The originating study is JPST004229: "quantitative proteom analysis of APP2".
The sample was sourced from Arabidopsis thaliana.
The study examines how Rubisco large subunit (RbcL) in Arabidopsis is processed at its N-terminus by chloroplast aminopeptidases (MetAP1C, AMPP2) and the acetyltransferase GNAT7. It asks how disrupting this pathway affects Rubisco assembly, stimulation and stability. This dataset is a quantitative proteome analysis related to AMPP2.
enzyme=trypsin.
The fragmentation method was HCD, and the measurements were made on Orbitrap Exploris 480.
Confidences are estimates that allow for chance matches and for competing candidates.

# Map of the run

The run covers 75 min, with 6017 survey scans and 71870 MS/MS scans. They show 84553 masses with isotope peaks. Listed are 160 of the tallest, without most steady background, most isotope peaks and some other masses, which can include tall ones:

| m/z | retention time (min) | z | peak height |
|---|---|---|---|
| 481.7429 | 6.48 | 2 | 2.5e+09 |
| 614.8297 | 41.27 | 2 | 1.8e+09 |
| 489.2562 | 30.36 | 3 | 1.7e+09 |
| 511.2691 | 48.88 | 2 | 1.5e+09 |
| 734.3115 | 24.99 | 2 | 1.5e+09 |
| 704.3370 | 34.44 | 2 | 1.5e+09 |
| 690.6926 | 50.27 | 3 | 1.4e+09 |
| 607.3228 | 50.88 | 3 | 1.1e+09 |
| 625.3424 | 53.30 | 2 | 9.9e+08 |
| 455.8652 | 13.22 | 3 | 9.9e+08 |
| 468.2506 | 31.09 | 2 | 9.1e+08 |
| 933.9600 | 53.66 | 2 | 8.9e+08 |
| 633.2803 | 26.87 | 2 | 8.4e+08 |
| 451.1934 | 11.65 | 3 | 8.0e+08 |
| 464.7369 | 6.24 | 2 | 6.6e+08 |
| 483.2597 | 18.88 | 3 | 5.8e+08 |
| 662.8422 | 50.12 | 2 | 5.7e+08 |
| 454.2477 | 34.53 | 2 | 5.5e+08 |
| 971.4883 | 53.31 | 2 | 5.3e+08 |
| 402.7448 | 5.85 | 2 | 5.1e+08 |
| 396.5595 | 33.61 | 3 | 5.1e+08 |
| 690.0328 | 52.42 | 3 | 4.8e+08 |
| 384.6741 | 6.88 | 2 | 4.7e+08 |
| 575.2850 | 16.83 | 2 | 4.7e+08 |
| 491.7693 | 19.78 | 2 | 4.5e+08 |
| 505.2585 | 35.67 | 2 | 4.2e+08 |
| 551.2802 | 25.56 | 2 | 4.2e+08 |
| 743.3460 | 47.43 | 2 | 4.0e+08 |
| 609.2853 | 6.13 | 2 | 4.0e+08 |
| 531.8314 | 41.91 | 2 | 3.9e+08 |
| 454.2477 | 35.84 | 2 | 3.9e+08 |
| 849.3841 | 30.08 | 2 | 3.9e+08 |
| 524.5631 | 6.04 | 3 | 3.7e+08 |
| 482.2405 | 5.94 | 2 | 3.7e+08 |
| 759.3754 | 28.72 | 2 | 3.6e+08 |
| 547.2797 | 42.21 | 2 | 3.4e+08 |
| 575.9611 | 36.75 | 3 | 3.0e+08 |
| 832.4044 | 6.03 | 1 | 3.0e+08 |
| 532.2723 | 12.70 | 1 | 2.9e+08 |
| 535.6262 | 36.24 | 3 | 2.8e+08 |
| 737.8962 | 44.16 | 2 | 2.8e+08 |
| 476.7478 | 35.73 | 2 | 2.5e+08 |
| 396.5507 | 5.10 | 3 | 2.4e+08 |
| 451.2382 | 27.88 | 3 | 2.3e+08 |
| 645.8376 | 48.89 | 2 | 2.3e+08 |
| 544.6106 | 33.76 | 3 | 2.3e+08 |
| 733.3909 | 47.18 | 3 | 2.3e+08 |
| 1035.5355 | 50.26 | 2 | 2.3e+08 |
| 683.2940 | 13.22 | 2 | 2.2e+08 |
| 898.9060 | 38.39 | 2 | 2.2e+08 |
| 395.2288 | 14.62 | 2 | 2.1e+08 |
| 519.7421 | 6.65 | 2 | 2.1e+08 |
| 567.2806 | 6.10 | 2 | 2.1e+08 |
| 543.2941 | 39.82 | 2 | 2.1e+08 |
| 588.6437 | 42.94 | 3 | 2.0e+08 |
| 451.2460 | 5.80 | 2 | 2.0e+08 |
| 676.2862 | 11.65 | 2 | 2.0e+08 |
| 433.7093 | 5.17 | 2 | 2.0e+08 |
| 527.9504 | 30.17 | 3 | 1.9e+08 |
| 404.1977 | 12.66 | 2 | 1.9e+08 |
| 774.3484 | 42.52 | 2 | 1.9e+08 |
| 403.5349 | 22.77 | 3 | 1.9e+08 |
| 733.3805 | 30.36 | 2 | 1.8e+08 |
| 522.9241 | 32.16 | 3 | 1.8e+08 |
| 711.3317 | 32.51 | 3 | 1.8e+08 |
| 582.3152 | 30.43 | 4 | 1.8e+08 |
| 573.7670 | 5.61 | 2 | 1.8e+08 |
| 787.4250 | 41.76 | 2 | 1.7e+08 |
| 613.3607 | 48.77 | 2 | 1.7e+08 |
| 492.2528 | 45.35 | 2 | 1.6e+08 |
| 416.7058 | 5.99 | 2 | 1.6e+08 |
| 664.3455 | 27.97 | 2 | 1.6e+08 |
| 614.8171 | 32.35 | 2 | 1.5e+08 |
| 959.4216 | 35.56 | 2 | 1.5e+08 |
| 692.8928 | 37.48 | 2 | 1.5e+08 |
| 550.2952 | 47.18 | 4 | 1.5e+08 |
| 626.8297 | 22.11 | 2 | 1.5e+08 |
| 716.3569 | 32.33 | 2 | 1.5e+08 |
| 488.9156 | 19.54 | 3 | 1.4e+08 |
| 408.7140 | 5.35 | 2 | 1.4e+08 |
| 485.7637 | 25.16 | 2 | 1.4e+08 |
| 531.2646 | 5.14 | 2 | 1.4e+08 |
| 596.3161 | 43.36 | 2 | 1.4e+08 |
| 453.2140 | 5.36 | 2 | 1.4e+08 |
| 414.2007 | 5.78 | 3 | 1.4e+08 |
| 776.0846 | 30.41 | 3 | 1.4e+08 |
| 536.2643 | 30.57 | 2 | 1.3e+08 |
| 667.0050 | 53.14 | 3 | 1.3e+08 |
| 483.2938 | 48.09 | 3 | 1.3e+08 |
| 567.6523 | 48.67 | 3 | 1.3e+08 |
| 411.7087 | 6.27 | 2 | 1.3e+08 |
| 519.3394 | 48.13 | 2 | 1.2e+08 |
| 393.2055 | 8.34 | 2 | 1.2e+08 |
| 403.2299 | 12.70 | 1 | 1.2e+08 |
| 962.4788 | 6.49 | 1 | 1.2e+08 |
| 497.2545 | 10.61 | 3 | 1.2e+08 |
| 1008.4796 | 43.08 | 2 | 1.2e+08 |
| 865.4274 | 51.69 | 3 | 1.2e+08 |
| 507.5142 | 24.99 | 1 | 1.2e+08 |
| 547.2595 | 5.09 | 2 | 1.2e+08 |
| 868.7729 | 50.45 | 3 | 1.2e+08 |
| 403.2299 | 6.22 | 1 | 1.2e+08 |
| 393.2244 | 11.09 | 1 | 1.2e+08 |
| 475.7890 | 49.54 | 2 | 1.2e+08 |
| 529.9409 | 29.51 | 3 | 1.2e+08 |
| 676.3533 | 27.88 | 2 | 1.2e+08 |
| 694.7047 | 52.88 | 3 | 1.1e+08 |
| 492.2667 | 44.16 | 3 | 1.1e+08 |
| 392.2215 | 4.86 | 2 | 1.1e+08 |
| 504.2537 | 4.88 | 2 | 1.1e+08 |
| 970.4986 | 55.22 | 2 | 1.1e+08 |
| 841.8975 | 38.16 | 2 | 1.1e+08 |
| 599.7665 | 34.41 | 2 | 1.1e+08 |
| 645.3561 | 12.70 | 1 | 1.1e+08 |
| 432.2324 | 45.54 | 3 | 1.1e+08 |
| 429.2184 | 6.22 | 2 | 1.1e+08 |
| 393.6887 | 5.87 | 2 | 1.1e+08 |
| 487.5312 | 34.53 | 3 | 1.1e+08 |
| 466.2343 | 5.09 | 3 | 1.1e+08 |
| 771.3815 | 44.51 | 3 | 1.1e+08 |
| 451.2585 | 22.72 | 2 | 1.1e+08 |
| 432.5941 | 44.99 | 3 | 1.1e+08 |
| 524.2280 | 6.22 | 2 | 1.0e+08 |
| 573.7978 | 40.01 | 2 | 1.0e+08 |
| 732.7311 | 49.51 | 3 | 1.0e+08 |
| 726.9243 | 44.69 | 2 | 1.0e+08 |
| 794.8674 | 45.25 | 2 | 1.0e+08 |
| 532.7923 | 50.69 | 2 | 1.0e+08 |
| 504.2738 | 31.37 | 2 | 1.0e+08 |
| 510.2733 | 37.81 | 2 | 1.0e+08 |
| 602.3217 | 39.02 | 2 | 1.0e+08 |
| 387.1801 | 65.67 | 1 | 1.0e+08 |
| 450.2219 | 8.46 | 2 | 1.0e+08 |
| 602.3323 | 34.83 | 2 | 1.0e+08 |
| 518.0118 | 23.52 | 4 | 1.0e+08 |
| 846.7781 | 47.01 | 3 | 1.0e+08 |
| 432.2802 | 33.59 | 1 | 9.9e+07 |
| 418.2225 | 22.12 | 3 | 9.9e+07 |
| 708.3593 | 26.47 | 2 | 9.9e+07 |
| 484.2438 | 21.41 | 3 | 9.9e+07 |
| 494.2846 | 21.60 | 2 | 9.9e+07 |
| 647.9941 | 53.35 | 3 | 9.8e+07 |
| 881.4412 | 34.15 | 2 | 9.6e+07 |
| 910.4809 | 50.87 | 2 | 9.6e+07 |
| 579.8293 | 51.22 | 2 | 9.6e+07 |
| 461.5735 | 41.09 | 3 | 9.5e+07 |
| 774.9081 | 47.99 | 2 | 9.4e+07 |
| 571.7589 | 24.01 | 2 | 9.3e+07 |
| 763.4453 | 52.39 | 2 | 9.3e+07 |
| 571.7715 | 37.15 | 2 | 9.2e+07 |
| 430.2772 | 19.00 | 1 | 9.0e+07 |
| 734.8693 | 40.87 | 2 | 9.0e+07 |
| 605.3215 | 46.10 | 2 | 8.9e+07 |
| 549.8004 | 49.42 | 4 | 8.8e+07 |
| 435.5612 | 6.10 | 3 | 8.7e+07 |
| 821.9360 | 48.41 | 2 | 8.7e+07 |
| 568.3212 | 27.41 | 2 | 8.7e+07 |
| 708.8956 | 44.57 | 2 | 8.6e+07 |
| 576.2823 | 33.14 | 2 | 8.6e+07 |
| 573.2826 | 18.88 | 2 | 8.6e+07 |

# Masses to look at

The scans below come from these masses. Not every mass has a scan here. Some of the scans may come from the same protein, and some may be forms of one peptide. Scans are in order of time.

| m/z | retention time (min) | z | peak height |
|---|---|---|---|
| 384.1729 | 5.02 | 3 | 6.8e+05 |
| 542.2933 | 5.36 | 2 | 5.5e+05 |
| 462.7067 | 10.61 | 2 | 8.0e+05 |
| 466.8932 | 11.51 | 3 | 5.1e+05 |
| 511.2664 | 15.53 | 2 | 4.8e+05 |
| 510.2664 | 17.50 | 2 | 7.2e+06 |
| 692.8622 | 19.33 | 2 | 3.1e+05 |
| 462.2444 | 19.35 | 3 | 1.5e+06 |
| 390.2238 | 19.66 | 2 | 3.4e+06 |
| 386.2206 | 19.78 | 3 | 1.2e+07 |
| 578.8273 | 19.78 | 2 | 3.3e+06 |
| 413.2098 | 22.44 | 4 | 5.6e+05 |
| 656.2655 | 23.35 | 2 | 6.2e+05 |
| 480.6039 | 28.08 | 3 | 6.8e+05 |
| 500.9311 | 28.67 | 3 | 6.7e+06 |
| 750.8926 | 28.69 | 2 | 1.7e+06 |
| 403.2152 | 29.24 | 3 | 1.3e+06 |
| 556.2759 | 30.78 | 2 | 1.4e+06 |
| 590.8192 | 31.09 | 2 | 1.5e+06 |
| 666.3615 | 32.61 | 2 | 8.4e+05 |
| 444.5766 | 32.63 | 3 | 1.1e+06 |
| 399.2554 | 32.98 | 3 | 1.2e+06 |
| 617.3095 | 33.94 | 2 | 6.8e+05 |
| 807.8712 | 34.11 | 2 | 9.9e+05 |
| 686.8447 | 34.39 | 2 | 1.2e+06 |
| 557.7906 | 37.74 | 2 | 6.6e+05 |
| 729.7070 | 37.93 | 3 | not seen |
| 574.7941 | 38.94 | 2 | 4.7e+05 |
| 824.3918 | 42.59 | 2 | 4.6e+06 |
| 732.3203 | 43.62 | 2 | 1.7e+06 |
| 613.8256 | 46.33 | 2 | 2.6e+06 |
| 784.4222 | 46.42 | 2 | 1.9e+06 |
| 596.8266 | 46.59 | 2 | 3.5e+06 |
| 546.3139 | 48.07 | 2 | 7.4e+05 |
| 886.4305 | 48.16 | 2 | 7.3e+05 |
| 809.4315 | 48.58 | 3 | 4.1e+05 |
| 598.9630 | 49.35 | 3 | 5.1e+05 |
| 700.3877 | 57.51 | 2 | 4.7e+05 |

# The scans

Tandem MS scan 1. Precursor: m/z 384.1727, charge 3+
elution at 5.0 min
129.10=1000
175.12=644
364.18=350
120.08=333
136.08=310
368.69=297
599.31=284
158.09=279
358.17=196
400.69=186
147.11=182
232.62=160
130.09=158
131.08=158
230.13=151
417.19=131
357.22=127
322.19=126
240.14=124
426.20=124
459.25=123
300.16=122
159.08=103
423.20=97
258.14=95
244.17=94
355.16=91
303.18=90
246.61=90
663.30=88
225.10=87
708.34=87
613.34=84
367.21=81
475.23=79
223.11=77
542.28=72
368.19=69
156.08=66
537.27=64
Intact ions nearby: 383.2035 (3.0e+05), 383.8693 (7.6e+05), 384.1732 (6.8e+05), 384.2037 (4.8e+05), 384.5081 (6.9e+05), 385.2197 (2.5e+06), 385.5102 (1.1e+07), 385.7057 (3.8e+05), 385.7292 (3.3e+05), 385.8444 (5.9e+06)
Possible peptides: {"SAM[Oxidation]HGNSFQR": 0.99}
Protein: Villin-4 (VLN4, O65570)
Peak labels:
- immonium F, 120.08
- a2, 131.08
- y1-17, 158.09
- b2, 159.08
- y1, 175.12
- y2, 303.18
- y9^3, 355.16
- y7^2, 423.20
- y4, 537.27
- y6, 708.34

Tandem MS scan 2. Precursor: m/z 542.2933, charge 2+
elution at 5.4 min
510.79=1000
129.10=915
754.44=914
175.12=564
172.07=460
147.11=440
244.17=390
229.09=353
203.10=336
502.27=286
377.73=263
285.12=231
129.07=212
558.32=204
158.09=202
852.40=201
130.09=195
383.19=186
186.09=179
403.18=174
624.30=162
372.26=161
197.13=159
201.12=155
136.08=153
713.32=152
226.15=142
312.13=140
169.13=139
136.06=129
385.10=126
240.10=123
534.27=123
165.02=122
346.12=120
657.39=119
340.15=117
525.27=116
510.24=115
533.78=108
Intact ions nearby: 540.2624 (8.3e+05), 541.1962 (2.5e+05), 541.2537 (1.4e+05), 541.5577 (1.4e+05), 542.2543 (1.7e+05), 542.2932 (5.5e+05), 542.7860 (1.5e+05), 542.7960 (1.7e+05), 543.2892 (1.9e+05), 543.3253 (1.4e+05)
Possible peptides: {"NGGTPVADKPK": 0.99}
Protein: Villin-4 (VLN4, O65570)
Peak labels:
- y1-18, 129.10
- y1-17, 130.09
- y1, 147.11
- b2, 172.07
- y2-18, 226.15
- b3, 229.09
- y2, 244.17
- b4-18, 312.13
- y3, 372.26
- y7^2, 377.73
- int PVAD, 383.19
- p-17^2, 533.78
- y5, 558.32
- y6, 657.39
- y7, 754.44

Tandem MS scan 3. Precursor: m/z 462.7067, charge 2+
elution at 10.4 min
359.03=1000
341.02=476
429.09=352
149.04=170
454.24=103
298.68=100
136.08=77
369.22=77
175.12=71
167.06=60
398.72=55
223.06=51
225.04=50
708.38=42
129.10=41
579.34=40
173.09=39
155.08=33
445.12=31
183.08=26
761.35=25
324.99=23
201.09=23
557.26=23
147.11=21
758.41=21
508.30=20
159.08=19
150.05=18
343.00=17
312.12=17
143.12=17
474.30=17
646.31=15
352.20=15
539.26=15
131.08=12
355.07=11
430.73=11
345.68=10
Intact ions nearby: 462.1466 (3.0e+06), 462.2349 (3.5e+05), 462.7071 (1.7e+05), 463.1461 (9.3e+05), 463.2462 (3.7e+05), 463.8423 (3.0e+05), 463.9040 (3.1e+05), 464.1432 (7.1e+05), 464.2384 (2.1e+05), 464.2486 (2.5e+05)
Possible peptides: {"YDENEVR": 0.90}
Protein: Alanine--tRNA ligase, chloroplastic/mitochondrial (EMB86, Q9FFC7)
Peak labels:
- immonium Y, 136.08
- y1, 175.12
- y5, 646.31
- y6, 761.35

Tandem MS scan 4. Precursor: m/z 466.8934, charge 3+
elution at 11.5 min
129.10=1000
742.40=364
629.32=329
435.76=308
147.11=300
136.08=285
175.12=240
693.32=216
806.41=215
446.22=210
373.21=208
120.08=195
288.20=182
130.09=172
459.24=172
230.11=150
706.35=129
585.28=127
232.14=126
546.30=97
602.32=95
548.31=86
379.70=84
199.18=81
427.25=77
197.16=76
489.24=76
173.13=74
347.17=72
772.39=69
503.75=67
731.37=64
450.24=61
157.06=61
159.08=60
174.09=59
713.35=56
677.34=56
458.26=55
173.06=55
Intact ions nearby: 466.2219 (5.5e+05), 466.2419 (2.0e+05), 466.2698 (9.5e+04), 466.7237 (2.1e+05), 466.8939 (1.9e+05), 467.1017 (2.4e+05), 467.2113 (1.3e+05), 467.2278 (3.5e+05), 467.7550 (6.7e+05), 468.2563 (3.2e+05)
Possible peptides: {"TQYSFSHDASKK": 0.90}
Protein: Formate--tetrahydrofolate ligase (THFS, Q9SPK5)
Peak labels:
- immonium F, 120.08
- y1-18, 129.10
- y1-17, 130.09
- immonium Y, 136.08
- y1, 147.11
- b2, 230.11
- y9^2, 503.75
- y5, 548.31
- y10^2, 585.28
- y7, 772.39

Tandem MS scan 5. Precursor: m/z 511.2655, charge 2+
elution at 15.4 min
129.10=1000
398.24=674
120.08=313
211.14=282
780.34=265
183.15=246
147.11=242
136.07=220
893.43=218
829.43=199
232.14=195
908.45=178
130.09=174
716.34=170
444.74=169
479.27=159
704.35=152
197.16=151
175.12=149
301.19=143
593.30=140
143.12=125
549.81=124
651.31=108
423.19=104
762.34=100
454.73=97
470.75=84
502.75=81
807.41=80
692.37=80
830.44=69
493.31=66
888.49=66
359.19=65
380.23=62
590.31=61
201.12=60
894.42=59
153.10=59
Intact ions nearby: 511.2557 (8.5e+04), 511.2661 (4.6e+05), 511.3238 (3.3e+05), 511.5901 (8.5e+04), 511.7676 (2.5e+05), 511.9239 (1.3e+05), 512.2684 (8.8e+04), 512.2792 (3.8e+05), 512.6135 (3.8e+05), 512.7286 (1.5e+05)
Possible peptides: {"KLELDM[Oxidation]EK": 0.99}
Protein: 3-ketoacyl-CoA thiolase 5, peroxisomal (KAT5, Q570C8)
Peak labels:
- y1-18, 129.10
- y1-17, 130.09
- y1, 147.11
- y3-64, 359.19
- y3, 423.19
- p-64^2, 479.27
- p-17^2, 502.75
- y5, 651.31
- y6-64, 716.34
- y6-18, 762.34
- y6, 780.34
- y7, 893.43

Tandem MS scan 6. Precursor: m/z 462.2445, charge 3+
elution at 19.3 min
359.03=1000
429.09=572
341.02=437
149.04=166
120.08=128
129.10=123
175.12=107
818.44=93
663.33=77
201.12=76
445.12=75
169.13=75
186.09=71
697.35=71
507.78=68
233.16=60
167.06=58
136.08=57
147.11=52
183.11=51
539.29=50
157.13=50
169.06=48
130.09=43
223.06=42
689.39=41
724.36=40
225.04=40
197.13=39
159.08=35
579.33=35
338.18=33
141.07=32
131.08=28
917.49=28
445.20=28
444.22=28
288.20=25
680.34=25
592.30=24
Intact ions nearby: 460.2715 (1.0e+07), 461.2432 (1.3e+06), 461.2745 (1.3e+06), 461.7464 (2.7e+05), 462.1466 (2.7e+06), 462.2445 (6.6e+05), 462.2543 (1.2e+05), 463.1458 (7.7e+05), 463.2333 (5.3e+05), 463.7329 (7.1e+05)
Possible peptides: {"GQANPVEGDTLKR": 0.90}
Protein: Villin-4 (VLN4, O65570)
Peak labels:
- b2-17, 169.06
- y1, 175.12
- b2, 186.09
- y9^2, 507.78
- y6, 689.39
- y7, 818.44

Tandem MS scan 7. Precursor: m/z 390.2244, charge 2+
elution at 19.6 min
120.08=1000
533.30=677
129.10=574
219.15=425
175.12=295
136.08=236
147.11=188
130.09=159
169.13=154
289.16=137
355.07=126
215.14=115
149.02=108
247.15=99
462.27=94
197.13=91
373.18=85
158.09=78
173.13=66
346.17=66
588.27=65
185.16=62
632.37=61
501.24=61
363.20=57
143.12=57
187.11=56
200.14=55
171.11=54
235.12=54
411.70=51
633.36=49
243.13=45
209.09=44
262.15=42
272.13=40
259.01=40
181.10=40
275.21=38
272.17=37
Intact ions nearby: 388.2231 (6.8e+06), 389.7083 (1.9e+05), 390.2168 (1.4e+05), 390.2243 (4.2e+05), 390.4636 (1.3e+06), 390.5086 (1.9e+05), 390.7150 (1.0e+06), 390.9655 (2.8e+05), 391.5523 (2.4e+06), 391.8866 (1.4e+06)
Possible peptides: {"FVAVSTR": 0.99}
Protein: BIIDXI-like protein At5g11420 (At5g11420, Q9LYE7) (or a close relative)
Peak labels:
- immonium F, 120.08
- int VA-28, 143.12
- y1-17, 158.09
- int VA, 171.11
- y1, 175.12
- int VS, 187.11
- a2, 219.15
- b2, 247.15
- y3-17, 346.17
- y3, 363.20
- y4, 462.27
- y5, 533.30
- y6, 632.37

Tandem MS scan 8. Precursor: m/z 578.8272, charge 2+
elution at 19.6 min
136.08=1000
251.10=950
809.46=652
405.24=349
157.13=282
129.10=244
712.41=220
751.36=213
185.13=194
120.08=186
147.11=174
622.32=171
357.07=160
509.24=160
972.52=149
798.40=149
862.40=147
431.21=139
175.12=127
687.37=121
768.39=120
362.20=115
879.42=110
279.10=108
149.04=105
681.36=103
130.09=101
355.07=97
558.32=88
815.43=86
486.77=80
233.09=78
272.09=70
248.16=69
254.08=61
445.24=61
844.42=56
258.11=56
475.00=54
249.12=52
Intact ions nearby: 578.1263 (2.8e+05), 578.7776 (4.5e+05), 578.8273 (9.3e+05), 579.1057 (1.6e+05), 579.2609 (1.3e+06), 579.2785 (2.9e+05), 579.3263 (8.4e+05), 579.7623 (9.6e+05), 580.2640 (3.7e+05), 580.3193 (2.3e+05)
Possible peptides: {"ALYPPRPTNK": 0.99}
Protein: BIIDXI-like protein At5g11420 (At5g11420, Q9LYE7)
Peak labels:
- y1-18, 129.10
- y1-17, 130.09
- immonium Y, 136.08
- y1, 147.11
- a2, 157.13
- b2, 185.13
- y3, 362.20
- y7^2, 405.24
- b4, 445.24
- y8^2, 486.77
- y6, 712.41
- y7, 809.46
- y8, 972.52
Further peaks fit a co-eluting peptide: DYQELM[Oxidation]NTK/2 at m/z 579.26, with y2 248.16, b2 279.10, y4 509.24, y5 622.32, y6 751.36, y7 879.42

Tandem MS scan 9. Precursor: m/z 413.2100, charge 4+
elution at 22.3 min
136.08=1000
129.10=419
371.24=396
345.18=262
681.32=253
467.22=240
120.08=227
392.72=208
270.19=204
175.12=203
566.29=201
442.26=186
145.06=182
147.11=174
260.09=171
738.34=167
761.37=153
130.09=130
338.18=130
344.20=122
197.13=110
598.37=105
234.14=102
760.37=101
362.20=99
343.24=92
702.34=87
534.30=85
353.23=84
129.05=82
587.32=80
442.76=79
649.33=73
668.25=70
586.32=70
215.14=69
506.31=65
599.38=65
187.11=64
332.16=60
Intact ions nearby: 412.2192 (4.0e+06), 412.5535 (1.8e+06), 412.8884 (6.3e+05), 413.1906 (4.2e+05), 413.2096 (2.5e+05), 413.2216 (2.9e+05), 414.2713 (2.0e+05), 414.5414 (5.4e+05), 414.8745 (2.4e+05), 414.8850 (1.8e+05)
Possible peptides: {"M[Oxidation]HGGGPDVVAGRPLDR": 0.90}
Protein: Formate--tetrahydrofolate ligase (THFS, Q9SPK5)
Peak labels:
- y1, 175.12
- y7^2, 392.72
- y8^2, 442.26
- b7, 668.25
- b15^2, 738.34

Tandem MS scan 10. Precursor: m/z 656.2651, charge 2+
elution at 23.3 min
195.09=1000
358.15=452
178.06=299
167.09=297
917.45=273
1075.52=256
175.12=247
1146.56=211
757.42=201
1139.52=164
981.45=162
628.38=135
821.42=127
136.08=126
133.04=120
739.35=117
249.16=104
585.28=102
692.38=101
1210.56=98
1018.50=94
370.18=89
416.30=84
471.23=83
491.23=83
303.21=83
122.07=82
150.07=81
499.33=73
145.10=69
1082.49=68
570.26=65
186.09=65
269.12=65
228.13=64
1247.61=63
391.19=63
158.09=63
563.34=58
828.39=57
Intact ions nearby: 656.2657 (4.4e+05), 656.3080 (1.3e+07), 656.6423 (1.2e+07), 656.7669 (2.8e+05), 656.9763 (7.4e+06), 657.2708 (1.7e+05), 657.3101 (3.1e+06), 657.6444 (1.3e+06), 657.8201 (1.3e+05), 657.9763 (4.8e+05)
Possible peptides: none found

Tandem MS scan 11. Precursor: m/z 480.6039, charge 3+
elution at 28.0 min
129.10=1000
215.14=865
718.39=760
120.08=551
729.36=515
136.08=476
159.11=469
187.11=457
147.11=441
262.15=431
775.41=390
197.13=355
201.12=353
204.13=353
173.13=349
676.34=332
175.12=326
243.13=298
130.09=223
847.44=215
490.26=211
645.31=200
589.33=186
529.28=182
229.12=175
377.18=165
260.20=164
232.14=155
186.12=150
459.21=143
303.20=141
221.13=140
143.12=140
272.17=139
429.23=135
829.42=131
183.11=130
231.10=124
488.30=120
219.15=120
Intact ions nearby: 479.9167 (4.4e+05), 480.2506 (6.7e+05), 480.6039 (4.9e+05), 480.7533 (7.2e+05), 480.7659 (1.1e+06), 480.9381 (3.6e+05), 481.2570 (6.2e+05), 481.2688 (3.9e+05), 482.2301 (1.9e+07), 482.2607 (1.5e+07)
Possible peptides: {"QLDLIKPNQQSR": 0.90}
Protein: Villin-4 (VLN4, O65570)
Peak labels:
- y1, 175.12
- y2, 262.15
- y7^2, 429.23
- y6, 729.36

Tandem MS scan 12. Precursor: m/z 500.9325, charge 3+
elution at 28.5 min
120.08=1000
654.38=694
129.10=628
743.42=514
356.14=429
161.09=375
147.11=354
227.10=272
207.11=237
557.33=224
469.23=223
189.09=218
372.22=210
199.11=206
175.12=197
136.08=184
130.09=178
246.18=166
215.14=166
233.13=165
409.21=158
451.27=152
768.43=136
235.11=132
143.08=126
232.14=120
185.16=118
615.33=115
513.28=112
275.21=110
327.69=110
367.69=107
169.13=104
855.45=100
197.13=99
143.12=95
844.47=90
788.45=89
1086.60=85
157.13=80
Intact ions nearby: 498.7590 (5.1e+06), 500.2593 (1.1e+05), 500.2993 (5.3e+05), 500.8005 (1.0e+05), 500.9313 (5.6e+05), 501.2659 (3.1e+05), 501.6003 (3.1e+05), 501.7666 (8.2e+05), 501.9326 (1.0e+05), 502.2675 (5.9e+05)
Possible peptides: {"TSPEELTPEEIKK": 0.99}
Protein: Formate--tetrahydrofolate ligase (THFS, Q9SPK5)
Peak labels:
- y1-18, 129.10
- y1-17, 130.09
- y1, 147.11
- a2, 161.09
- b2, 189.09
- y2, 275.21
- int PEE, 356.14
- y6^2, 372.22
- int PEEL, 469.23
- y6, 743.42
- y7, 844.47
- y9, 1086.60

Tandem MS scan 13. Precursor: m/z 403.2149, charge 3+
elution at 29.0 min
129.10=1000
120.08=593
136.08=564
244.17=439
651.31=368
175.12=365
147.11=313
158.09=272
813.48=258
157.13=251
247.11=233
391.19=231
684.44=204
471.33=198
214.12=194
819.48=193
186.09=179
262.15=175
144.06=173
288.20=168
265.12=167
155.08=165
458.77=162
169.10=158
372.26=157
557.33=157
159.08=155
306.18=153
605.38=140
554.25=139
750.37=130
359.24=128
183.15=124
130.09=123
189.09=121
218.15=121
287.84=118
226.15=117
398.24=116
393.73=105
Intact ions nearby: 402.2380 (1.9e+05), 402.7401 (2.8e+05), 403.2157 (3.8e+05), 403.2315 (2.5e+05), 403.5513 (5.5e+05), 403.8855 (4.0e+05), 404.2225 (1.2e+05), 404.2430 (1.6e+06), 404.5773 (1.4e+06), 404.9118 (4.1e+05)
Possible peptides: {"DTLKVPYESR": 0.99}
Protein: BIIDXI-like protein At5g11420 (At5g11420, Q9LYE7)
Peak labels:
- immonium Y, 136.08
- y1-17, 158.09
- y1, 175.12
- a2, 189.09
- y2, 262.15
- y3, 391.19
- y4, 554.25
- b5, 557.33
- y5, 651.31
- y6, 750.37

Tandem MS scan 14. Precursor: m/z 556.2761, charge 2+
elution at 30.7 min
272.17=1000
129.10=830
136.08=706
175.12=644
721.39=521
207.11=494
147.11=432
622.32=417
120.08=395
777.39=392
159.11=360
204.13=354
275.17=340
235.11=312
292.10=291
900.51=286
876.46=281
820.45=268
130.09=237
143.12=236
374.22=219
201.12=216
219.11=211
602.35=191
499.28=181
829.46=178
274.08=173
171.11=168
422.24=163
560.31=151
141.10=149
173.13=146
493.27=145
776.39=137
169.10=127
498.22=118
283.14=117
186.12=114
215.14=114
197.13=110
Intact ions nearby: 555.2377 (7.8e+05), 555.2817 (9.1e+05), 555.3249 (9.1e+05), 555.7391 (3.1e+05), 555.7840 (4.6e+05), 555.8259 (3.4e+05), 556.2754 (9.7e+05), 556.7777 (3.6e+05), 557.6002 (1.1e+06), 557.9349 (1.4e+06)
Possible peptides: {"GSM[Oxidation]VVEAFAGK": 0.99}
Protein: BIIDXI-like protein At5g11420 (At5g11420, Q9LYE7) (or a close relative)
Peak labels:
- immonium F, 120.08
- y1-18, 129.10
- y1-17, 130.09
- y1, 147.11
- y2-18, 186.12
- y2, 204.13
- b3-18, 274.08
- y3, 275.17
- b3, 292.10
- y4, 422.24
- y5, 493.27
- y6, 622.32
- y7, 721.39
- y8, 820.45

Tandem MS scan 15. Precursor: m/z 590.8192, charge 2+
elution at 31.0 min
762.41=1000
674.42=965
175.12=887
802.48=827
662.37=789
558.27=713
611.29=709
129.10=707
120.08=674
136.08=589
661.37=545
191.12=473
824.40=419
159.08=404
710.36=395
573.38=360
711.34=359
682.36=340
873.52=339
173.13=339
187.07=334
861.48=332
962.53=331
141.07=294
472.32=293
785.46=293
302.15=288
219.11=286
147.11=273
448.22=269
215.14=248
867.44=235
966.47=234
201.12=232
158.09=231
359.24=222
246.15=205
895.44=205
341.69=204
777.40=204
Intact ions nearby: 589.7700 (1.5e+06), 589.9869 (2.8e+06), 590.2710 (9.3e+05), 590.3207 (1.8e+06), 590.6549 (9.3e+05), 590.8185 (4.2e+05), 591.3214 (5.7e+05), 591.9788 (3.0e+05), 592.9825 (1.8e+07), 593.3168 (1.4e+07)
Possible peptides: {"AFTVGTSQTIR": 0.90}
Protein: Alanine--tRNA ligase, chloroplastic/mitochondrial (EMB86, Q9FFC7)
Peak labels:
- immonium F, 120.08
- y1-17, 158.09
- y1, 175.12
- a2, 191.12
- b2, 219.11
- b3-18, 302.15
- y7, 762.41
- y8, 861.48
- y9, 962.53

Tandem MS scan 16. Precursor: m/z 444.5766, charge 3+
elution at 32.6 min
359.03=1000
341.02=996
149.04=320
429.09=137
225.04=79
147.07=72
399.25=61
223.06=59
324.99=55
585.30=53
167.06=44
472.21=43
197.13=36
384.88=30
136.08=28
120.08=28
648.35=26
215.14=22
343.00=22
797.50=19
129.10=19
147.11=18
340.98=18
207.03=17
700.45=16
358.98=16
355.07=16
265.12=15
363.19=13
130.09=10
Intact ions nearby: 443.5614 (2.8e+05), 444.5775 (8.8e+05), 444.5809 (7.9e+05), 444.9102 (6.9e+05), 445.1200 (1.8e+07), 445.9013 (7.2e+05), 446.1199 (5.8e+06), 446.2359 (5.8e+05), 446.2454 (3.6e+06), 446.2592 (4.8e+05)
Possible peptides: {"AREDLVATLSEK": 0.90}
Protein: Alanine--tRNA ligase, chloroplastic/mitochondrial (EMB86, Q9FFC7)
Peak labels:
- y1-18, 129.10
- y1-17, 130.09
- y1, 147.11
- y3, 363.19
- b4, 472.21
- b5, 585.30
- y6, 648.35

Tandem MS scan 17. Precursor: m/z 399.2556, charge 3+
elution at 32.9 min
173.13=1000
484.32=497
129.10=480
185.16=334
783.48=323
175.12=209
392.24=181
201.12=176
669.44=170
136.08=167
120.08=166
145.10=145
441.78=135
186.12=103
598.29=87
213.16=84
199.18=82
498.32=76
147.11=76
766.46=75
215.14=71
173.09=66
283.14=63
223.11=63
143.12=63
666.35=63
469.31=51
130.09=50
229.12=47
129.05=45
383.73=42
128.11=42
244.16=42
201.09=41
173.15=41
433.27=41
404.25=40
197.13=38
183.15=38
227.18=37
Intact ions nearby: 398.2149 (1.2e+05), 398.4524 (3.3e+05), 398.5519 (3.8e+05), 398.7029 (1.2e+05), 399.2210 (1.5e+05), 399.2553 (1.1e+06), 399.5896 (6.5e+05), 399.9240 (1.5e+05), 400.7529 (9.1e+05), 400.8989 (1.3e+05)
Possible peptides: {"SLLVNGKPVIR": 0.99}
Protein: Alanine--tRNA ligase, chloroplastic/mitochondrial (EMB86, Q9FFC7)
Peak labels:
- a2, 173.13
- y1, 175.12
- int LV-28, 185.16
- int GK, 186.12
- int PV, 197.13
- int LL-28, 199.18
- b2, 201.12
- int LV, 213.16
- int LL, 227.18
- y7-17^2, 383.73
- y7^2, 392.24
- y8-17^2, 433.27
- y8^2, 441.78
- y4, 484.32
- y9^2, 498.32
- y6, 669.44
- y7-17, 766.46
- y7, 783.48

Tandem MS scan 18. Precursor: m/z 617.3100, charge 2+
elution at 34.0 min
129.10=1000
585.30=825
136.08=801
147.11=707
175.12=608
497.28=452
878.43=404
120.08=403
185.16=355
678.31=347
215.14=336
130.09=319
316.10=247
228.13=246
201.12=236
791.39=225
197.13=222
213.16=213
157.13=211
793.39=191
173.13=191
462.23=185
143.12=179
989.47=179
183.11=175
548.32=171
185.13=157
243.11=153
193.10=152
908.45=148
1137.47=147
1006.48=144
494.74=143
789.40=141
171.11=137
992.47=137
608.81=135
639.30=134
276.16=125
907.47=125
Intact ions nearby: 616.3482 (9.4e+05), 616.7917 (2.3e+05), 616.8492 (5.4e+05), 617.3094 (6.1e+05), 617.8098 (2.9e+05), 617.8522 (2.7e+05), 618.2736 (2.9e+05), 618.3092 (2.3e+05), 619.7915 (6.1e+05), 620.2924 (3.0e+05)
Possible peptides: {"LNQSLSEWEK": 0.99}
Protein: Tropinone reductase homolog At2g29340 (At2g29340, F4IKM1) (or a close relative)
Peak labels:
- y1-18, 129.10
- y1-17, 130.09
- y1, 147.11
- b2, 228.13
- y2, 276.16
- y3, 462.23
- y8-18^2, 494.74
- y5, 678.31
- y6, 791.39
- y7, 878.43
- y8, 1006.48

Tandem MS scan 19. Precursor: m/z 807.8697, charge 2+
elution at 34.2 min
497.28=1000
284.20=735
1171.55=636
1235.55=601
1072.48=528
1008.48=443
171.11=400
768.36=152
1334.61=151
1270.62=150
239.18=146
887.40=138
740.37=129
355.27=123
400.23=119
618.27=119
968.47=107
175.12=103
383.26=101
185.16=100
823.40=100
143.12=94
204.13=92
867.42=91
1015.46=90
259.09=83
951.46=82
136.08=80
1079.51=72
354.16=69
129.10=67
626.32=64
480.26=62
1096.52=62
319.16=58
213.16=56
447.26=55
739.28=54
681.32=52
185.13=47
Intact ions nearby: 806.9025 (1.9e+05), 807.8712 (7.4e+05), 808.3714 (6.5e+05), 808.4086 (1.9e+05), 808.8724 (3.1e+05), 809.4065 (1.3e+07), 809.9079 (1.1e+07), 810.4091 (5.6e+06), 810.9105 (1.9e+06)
Possible peptides: {"EELM[Oxidation]QTVSSQFDGK": 0.90}
Protein: Tropinone reductase homolog At2g29340 (At2g29340, F4IKM1)
Peak labels:
- y1-18, 129.10
- y2, 204.13
- b2, 259.09
- y3, 319.16
- b3-18, 354.16
- y6, 681.32
- y7, 768.36
- y8, 867.42
- y9, 968.47
- y10-17, 1079.51
- y10, 1096.52

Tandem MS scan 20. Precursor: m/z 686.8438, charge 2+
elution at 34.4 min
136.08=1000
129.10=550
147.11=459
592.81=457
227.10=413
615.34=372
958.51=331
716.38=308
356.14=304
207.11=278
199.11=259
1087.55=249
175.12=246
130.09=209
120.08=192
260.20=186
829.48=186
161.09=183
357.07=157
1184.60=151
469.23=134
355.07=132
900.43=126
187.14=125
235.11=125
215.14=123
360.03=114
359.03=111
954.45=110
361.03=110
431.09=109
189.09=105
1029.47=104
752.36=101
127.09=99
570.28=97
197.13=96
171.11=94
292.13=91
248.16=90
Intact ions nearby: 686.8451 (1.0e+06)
Against scan 12, the neutral mass is about 128.10 Da lighter. Shared peaks include that scan's b2 and y1. Shifted by that mass: scan 12's y9 to 958.51 (y8 here).
Possible peptides: {"TSPEELTPEEIK": 0.99}
Protein: Formate--tetrahydrofolate ligase (THFS, Q9SPK5)
Peak labels:
- y1-18, 129.10
- y1-17, 130.09
- y1, 147.11
- a2, 161.09
- b2, 189.09
- y2, 260.20
- int PEE, 356.14
- int PEEL, 469.23
- int PEELT, 570.28
- y10^2, 592.81
- y5, 615.34
- y6, 716.38
- y8, 958.51
- y9, 1087.55
- y10, 1184.60

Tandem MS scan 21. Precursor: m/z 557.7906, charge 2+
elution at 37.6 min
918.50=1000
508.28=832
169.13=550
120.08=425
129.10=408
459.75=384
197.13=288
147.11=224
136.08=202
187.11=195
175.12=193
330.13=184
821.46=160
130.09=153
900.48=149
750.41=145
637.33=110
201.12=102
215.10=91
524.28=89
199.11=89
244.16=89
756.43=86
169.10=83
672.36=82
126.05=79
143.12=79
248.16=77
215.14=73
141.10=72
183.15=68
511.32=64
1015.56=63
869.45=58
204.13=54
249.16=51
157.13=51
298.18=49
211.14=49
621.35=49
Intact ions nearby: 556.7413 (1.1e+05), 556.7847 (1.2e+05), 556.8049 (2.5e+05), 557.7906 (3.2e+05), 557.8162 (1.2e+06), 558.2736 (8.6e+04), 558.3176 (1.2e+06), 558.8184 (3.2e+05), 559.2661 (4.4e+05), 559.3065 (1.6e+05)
Possible peptides: {"DVDLLPASER": 0.90}
Protein: Uncharacterized protein (AN1_LOCUS22180, A0A654G0V6)
Peak labels:
- y1, 175.12
- a2, 187.11
- b2, 215.10
- b3, 330.13
- y6, 672.36
- y8, 900.48

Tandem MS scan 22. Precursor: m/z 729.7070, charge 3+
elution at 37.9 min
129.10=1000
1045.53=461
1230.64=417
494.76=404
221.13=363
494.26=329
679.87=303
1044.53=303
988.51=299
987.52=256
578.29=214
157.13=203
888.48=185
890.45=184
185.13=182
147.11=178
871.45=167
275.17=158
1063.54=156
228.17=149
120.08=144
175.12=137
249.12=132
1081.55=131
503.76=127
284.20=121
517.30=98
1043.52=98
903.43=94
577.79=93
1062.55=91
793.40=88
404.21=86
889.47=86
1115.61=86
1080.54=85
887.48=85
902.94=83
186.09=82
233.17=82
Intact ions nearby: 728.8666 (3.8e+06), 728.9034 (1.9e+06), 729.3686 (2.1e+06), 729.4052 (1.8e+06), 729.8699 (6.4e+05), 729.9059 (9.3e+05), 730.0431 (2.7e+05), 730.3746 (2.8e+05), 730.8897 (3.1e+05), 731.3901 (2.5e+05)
Possible peptides: {"AIVVSVDDGVRPNSNM[Oxidation]ADLAK": 0.90}
Protein: 3-ketoacyl-CoA thiolase 5, peroxisomal (KAT5, Q570C8)
Peak labels:
- y1-18, 129.10
- y1, 147.11
- a2, 157.13
- b2, 185.13
- b3, 284.20
- y5, 517.30

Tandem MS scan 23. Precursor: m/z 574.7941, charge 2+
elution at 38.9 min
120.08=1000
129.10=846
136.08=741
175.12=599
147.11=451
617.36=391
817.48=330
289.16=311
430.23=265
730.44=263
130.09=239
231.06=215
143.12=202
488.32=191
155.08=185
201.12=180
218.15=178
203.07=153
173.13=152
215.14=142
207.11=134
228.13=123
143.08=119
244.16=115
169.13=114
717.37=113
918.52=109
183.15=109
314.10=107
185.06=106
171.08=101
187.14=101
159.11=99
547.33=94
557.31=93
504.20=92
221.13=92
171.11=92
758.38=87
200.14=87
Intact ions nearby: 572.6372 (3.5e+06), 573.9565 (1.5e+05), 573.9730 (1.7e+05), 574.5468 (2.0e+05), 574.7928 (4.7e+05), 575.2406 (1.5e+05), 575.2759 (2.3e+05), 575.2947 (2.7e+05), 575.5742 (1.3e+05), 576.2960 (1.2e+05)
Possible peptides: {"DDTSLETIVR": 0.99}
Protein: Glycylpeptide N-tetradecanoyltransferase 1 (NMT1, Q9LTR9)
Peak labels:
- y1, 175.12
- a2, 203.07
- b2, 231.06
- b3-18, 314.10
- y4, 488.32
- y5, 617.36
- y6, 730.44
- y7, 817.48
- y8, 918.52

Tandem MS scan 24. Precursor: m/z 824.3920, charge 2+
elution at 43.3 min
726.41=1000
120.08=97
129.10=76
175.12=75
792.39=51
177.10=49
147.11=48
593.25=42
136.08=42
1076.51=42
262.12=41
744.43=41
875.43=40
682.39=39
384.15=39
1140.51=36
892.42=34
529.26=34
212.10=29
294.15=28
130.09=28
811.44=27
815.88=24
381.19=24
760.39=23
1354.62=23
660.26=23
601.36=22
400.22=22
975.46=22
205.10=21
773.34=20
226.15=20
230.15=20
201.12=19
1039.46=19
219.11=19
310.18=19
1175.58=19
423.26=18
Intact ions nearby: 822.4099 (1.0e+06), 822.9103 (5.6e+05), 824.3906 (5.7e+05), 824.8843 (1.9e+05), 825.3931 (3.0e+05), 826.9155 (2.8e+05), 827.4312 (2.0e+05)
Possible peptides: {"PNGDFELGPKPSDM[Oxidation]K": 0.90}
Protein: BIIDXI-like protein At5g11420 (At5g11420, Q9LYE7) (or a close relative)
Peak labels:
- immonium F, 120.08
- y1-18, 129.10
- y1-17, 130.09
- y1, 147.11
- b2, 212.10
- y2-64, 230.15
- y2, 294.15
- b4, 384.15
- y5-64, 529.26
- y5, 593.25
- b6, 660.26
- b7, 773.34
- p-64^2, 792.39
- y8, 875.43
- b13, 1354.62

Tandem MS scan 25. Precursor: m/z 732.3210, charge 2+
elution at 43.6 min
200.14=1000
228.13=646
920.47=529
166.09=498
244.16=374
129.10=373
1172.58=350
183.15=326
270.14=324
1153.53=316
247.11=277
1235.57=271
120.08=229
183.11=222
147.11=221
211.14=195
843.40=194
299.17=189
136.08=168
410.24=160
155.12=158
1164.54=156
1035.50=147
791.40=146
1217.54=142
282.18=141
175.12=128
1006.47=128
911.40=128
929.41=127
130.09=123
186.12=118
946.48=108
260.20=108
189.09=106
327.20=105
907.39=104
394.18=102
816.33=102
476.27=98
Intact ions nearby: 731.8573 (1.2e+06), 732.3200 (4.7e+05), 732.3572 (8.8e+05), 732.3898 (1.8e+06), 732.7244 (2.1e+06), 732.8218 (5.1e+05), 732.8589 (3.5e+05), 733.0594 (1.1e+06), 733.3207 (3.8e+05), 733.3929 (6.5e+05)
Possible peptides: {"VM[Oxidation]FYSTFYSM[Oxidation]R": 0.90}
Protein: BIIDXI-like protein At5g11420 (At5g11420, Q9LYE7)
Peak labels:
- immonium F, 120.08
- immonium Y, 136.08
- y1, 175.12
- b2-64, 183.11
- b2, 247.11
- b3, 394.18
- y7-64, 843.40
- y7, 907.39
- y9-64, 1153.53
- y9, 1217.54

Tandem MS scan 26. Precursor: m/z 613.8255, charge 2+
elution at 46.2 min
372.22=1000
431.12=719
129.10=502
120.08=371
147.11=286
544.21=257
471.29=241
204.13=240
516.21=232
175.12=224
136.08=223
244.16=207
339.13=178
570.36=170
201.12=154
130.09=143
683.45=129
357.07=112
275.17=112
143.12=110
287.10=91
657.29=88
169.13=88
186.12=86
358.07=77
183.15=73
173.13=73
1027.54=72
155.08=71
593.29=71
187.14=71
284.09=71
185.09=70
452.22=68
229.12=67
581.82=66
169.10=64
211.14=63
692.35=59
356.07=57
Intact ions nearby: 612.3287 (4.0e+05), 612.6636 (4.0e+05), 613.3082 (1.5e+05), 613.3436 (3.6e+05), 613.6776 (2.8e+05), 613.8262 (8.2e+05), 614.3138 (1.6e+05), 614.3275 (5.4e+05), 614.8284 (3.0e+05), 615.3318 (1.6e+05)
Possible peptides: {"[Gln->pyro-Glu]-QGDM[Oxidation]LLVVPAGK": 0.99}
Protein: BIIDXI-like protein At5g11420 (At5g11420, Q9LYE7) (or a close relative)
Peak labels:
- y1-18, 129.10
- y1-17, 130.09
- y1, 147.11
- int PA, 169.10
- y2-18, 186.12
- y2, 204.13
- y3, 275.17
- b3, 284.09
- y4, 372.22
- b4, 431.12
- y5, 471.29
- a5, 516.21
- b5, 544.21
- y6, 570.36
- b6-64, 593.29
- b6, 657.29
- y7, 683.45

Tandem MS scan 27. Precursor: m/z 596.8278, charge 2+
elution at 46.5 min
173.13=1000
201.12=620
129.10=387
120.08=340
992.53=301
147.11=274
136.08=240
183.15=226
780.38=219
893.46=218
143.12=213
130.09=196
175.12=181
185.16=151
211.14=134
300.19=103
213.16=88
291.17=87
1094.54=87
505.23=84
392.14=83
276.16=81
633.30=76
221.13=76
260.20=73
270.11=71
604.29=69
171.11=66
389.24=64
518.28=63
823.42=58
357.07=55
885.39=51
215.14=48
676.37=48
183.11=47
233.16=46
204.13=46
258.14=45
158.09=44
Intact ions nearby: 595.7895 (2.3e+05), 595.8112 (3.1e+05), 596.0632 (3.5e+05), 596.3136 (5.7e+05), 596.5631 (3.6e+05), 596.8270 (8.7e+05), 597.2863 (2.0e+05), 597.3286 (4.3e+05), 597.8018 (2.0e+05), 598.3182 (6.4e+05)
Possible peptides: no peptide assigned

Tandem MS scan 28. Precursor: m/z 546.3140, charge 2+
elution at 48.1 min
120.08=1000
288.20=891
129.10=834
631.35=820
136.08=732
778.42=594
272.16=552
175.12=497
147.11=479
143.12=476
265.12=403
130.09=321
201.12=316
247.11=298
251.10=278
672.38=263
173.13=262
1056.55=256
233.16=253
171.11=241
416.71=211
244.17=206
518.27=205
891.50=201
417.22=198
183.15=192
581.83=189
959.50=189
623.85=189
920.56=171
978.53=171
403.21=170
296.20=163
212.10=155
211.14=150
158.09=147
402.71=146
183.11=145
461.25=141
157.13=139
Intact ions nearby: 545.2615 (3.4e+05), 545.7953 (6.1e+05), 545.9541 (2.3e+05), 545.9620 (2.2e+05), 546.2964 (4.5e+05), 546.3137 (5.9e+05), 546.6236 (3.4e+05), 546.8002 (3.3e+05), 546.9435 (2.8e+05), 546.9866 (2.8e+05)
Possible peptides: {"LSLFGIQTGR": 0.99}
Protein: Peroxidase 31 (PER31, Q9LHA7)
Peak labels:
- immonium F, 120.08
- y1-17, 158.09
- a2, 173.13
- y1, 175.12
- b2-18, 183.11
- b2, 201.12
- b3-18, 296.20
- y4, 461.25
- y6, 631.35
- y7, 778.42
- y8, 891.50
- y9, 978.53

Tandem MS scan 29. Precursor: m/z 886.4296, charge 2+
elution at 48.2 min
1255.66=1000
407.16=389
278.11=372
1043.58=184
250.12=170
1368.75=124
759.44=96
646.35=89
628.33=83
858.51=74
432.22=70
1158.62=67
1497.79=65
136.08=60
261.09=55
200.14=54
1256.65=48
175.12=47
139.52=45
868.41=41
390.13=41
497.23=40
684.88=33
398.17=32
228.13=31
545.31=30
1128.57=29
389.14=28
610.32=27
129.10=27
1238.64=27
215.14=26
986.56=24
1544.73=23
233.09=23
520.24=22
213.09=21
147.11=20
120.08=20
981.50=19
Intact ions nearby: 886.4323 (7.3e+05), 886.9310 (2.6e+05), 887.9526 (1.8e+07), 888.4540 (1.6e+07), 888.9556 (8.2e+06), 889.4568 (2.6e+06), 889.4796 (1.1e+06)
Possible peptides: {"NIADTEFLGYDSLSAR": 0.90}
Protein: Alanine--tRNA ligase, chloroplastic/mitochondrial (EMB86, Q9FFC7)
Peak labels:
- immonium F, 120.08
- immonium Y, 136.08
- y1, 175.12
- a2, 200.14
- b2, 228.13
- b5-18, 497.23
- y8, 868.41
- y9, 981.50
- y10, 1128.57
- y14, 1544.73

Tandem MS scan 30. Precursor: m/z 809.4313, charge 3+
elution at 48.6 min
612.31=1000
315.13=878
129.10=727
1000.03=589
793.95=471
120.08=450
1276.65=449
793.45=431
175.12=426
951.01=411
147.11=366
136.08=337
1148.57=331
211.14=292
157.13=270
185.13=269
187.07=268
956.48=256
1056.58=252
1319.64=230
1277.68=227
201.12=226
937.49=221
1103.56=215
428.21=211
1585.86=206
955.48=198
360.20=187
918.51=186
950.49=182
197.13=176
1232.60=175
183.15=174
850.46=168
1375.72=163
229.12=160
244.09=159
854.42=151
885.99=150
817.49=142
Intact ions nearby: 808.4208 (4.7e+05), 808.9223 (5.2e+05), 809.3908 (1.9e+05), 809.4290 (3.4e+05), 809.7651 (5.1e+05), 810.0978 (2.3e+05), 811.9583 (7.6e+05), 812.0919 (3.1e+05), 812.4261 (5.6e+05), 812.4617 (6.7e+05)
Against scan 23, the neutral mass is about 1277.70 Da heavier. Recurring here: scan 23's y1, y7 and y8.
Possible peptides: {"ADQIVEANPLVKDDTSLETIVR": 0.99}
Protein: Glycylpeptide N-tetradecanoyltransferase 1 (NMT1, Q9LTR9)
Peak labels:
- y1, 175.12
- int PL-28, 183.15
- b2, 187.07
- int SL, 201.12
- int PL, 211.14
- int VE, 229.12
- int DQ, 244.09
- b3, 315.13
- b4, 428.21
- y14^2, 793.45
- y14^2 13C, 793.95
- y7, 817.49
- y15^2, 850.46
- y16^2, 885.99
- y8, 918.51
- y17^2, 950.49
- y18^2, 1000.03
- y19^2, 1056.58
- y10, 1148.57
- y11, 1276.65
- y12, 1375.72
- y14, 1585.86

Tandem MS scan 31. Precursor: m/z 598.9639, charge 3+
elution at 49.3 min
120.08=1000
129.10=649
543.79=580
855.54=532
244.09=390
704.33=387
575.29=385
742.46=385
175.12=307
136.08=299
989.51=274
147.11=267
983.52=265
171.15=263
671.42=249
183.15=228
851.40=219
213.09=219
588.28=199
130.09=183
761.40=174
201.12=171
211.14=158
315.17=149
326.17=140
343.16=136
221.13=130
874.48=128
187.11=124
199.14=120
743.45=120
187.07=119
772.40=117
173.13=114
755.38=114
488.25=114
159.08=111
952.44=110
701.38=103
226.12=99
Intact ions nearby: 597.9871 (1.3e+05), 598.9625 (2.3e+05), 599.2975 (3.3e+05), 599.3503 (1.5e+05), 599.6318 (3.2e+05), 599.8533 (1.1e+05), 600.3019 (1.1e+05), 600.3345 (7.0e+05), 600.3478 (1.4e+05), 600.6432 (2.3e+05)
Possible peptides: {"SPAFNALAATFESQNAR": 0.99}
Protein: Villin-4 (VLN4, O65570)
Peak labels:
- immonium F, 120.08
- y1, 175.12
- y4, 488.25
- y5, 575.29
- b6, 588.28
- y6, 704.33
- b8-17, 755.38
- b8, 772.40
- y7, 851.40
- y8, 952.44
Further peaks fit a co-eluting peptide: DAGVIAGLNVLR/2 at m/z 599.35, with b2 187.07, b3 244.09, b4 343.16, y6 671.42, y7 742.46, y8 855.54

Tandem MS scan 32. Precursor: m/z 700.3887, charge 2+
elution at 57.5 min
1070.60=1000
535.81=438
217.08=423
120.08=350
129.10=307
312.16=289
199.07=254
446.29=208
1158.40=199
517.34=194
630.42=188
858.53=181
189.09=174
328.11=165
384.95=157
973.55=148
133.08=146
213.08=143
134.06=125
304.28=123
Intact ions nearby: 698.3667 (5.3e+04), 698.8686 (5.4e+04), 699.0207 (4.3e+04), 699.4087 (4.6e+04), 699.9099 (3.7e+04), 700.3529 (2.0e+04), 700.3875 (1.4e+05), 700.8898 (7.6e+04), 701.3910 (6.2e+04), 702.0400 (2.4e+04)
Possible peptides: {"DTLPDDLLASVLK": 0.99}
Protein: 3-ketoacyl-CoA thiolase 5, peroxisomal (KAT5, Q570C8)
Peak labels:
- y1-18, 129.10
- a2, 189.09
- b2-18, 199.07
- b2, 217.08
- b3-18, 312.16
- int PDD, 328.11
- y4, 446.29
- y5, 517.34
- y10^2, 535.81
- y6, 630.42
- y8, 858.53
- y9, 973.55
- y10, 1070.60

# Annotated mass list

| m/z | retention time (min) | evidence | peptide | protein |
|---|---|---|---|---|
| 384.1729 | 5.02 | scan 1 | SAM[Oxidation]HGNSFQR | VLN4 |
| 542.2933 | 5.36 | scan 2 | NGGTPVADKPK | VLN4 |
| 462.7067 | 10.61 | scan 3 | YDENEVR | EMB86 |
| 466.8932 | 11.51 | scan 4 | TQYSFSHDASKK | THFS |
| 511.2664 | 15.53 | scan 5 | KLELDM[Oxidation]EK | KAT5 |
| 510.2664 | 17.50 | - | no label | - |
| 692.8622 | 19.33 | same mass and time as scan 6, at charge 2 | GQANPVEGDTLKR | VLN4 |
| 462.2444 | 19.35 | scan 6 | GQANPVEGDTLKR | VLN4 |
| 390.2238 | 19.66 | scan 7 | FVAVSTR | At5g11420 (or a close relative) |
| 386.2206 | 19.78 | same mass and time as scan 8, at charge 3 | ALYPPRPTNK | At5g11420 |
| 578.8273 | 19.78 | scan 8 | ALYPPRPTNK | At5g11420 |
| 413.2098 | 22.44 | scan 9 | M[Oxidation]HGGGPDVVAGRPLDR | THFS |
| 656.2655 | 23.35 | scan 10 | no label | - |
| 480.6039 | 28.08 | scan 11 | QLDLIKPNQQSR | VLN4 |
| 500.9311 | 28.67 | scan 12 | TSPEELTPEEIKK | THFS |
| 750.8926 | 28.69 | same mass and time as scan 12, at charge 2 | TSPEELTPEEIKK | THFS |
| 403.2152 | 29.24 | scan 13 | DTLKVPYESR | At5g11420 |
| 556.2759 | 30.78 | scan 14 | GSM[Oxidation]VVEAFAGK | At5g11420 (or a close relative) |
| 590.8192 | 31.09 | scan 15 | AFTVGTSQTIR | EMB86 |
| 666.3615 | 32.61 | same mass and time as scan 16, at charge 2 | AREDLVATLSEK | EMB86 |
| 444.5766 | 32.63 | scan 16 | AREDLVATLSEK | EMB86 |
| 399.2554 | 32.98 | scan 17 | SLLVNGKPVIR | EMB86 |
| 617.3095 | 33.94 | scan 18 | LNQSLSEWEK | At2g29340 (or a close relative) |
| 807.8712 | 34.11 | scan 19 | EELM[Oxidation]QTVSSQFDGK | At2g29340 |
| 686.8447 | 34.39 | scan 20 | TSPEELTPEEIK | THFS |
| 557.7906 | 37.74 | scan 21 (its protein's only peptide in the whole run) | DVDLLPASER | Uncharacterized protein (A0A654G0V6) (rests on one peptide) |
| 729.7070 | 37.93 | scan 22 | AIVVSVDDGVRPNSNM[Oxidation]ADLAK | KAT5 |
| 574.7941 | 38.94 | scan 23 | DDTSLETIVR | NMT1 |
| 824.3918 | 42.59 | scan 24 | PNGDFELGPKPSDM[Oxidation]K | At5g11420 (or a close relative) |
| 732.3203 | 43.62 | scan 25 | VM[Oxidation]FYSTFYSM[Oxidation]R | At5g11420 |
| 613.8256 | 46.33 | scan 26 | [Gln->pyro-Glu]-QGDM[Oxidation]LLVVPAGK | At5g11420 (or a close relative) |
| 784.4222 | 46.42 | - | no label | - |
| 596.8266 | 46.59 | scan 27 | no label | - |
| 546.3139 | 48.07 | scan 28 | LSLFGIQTGR | PER31 |
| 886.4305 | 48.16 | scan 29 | NIADTEFLGYDSLSAR | EMB86 |
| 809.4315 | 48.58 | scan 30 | ADQIVEANPLVKDDTSLETIVR | NMT1 |
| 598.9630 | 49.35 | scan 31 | SPAFNALAATFESQNAR | VLN4 |
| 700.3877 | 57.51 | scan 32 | DTLPDDLLASVLK | KAT5 |

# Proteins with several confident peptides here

- Scans 1, 2, 6, 11 and 31: 5 peptides of Villin-4 (VLN4, O65570). These scans cover residues 262-274, 577-588, 724-733, 740-750 and 787-803 of its 974 residues.
- Scans 3, 15, 16, 17 and 29: 5 peptides of Alanine--tRNA ligase, chloroplastic/mitochondrial (EMB86, Q9FFC7). These scans cover residues 537-552, 557-567, 740-746, 857-867 and 965-976 of its 978 residues.
- Scans 4, 9, 12 and 20: 4 peptides of Formate--tetrahydrofolate ligase (THFS, Q9SPK5). These scans cover residues 204-216, 405-420 and 566-577 of its 634 residues.
- Scans 5, 22 and 32: 3 peptides of 3-ketoacyl-CoA thiolase 5, peroxisomal (KAT5, Q570C8). These scans cover residues 71-83, 256-276 and 375-382 of its 457 residues.
- Scans 7, 8, 13, 14, 24, 25 and 26: 7 peptides of BIIDXI-like protein At5g11420 (At5g11420, Q9LYE7). These scans cover residues 29-43, 71-82, 183-192, 292-312, 324-330 and 333-343 of its 366 residues. 4 of the peptides could also come from a close relative.
- Scans 18 and 19: 2 peptides of Tropinone reductase homolog At2g29340 (At2g29340, F4IKM1). These scans cover residues 46-55 and 74-87 of its 307 residues. 1 of the peptides could also come from a close relative.
- Scans 23 and 30: 2 peptides of Glycylpeptide N-tetradecanoyltransferase 1 (NMT1, Q9LTR9). These scans cover residues 15-36 of its 434 residues.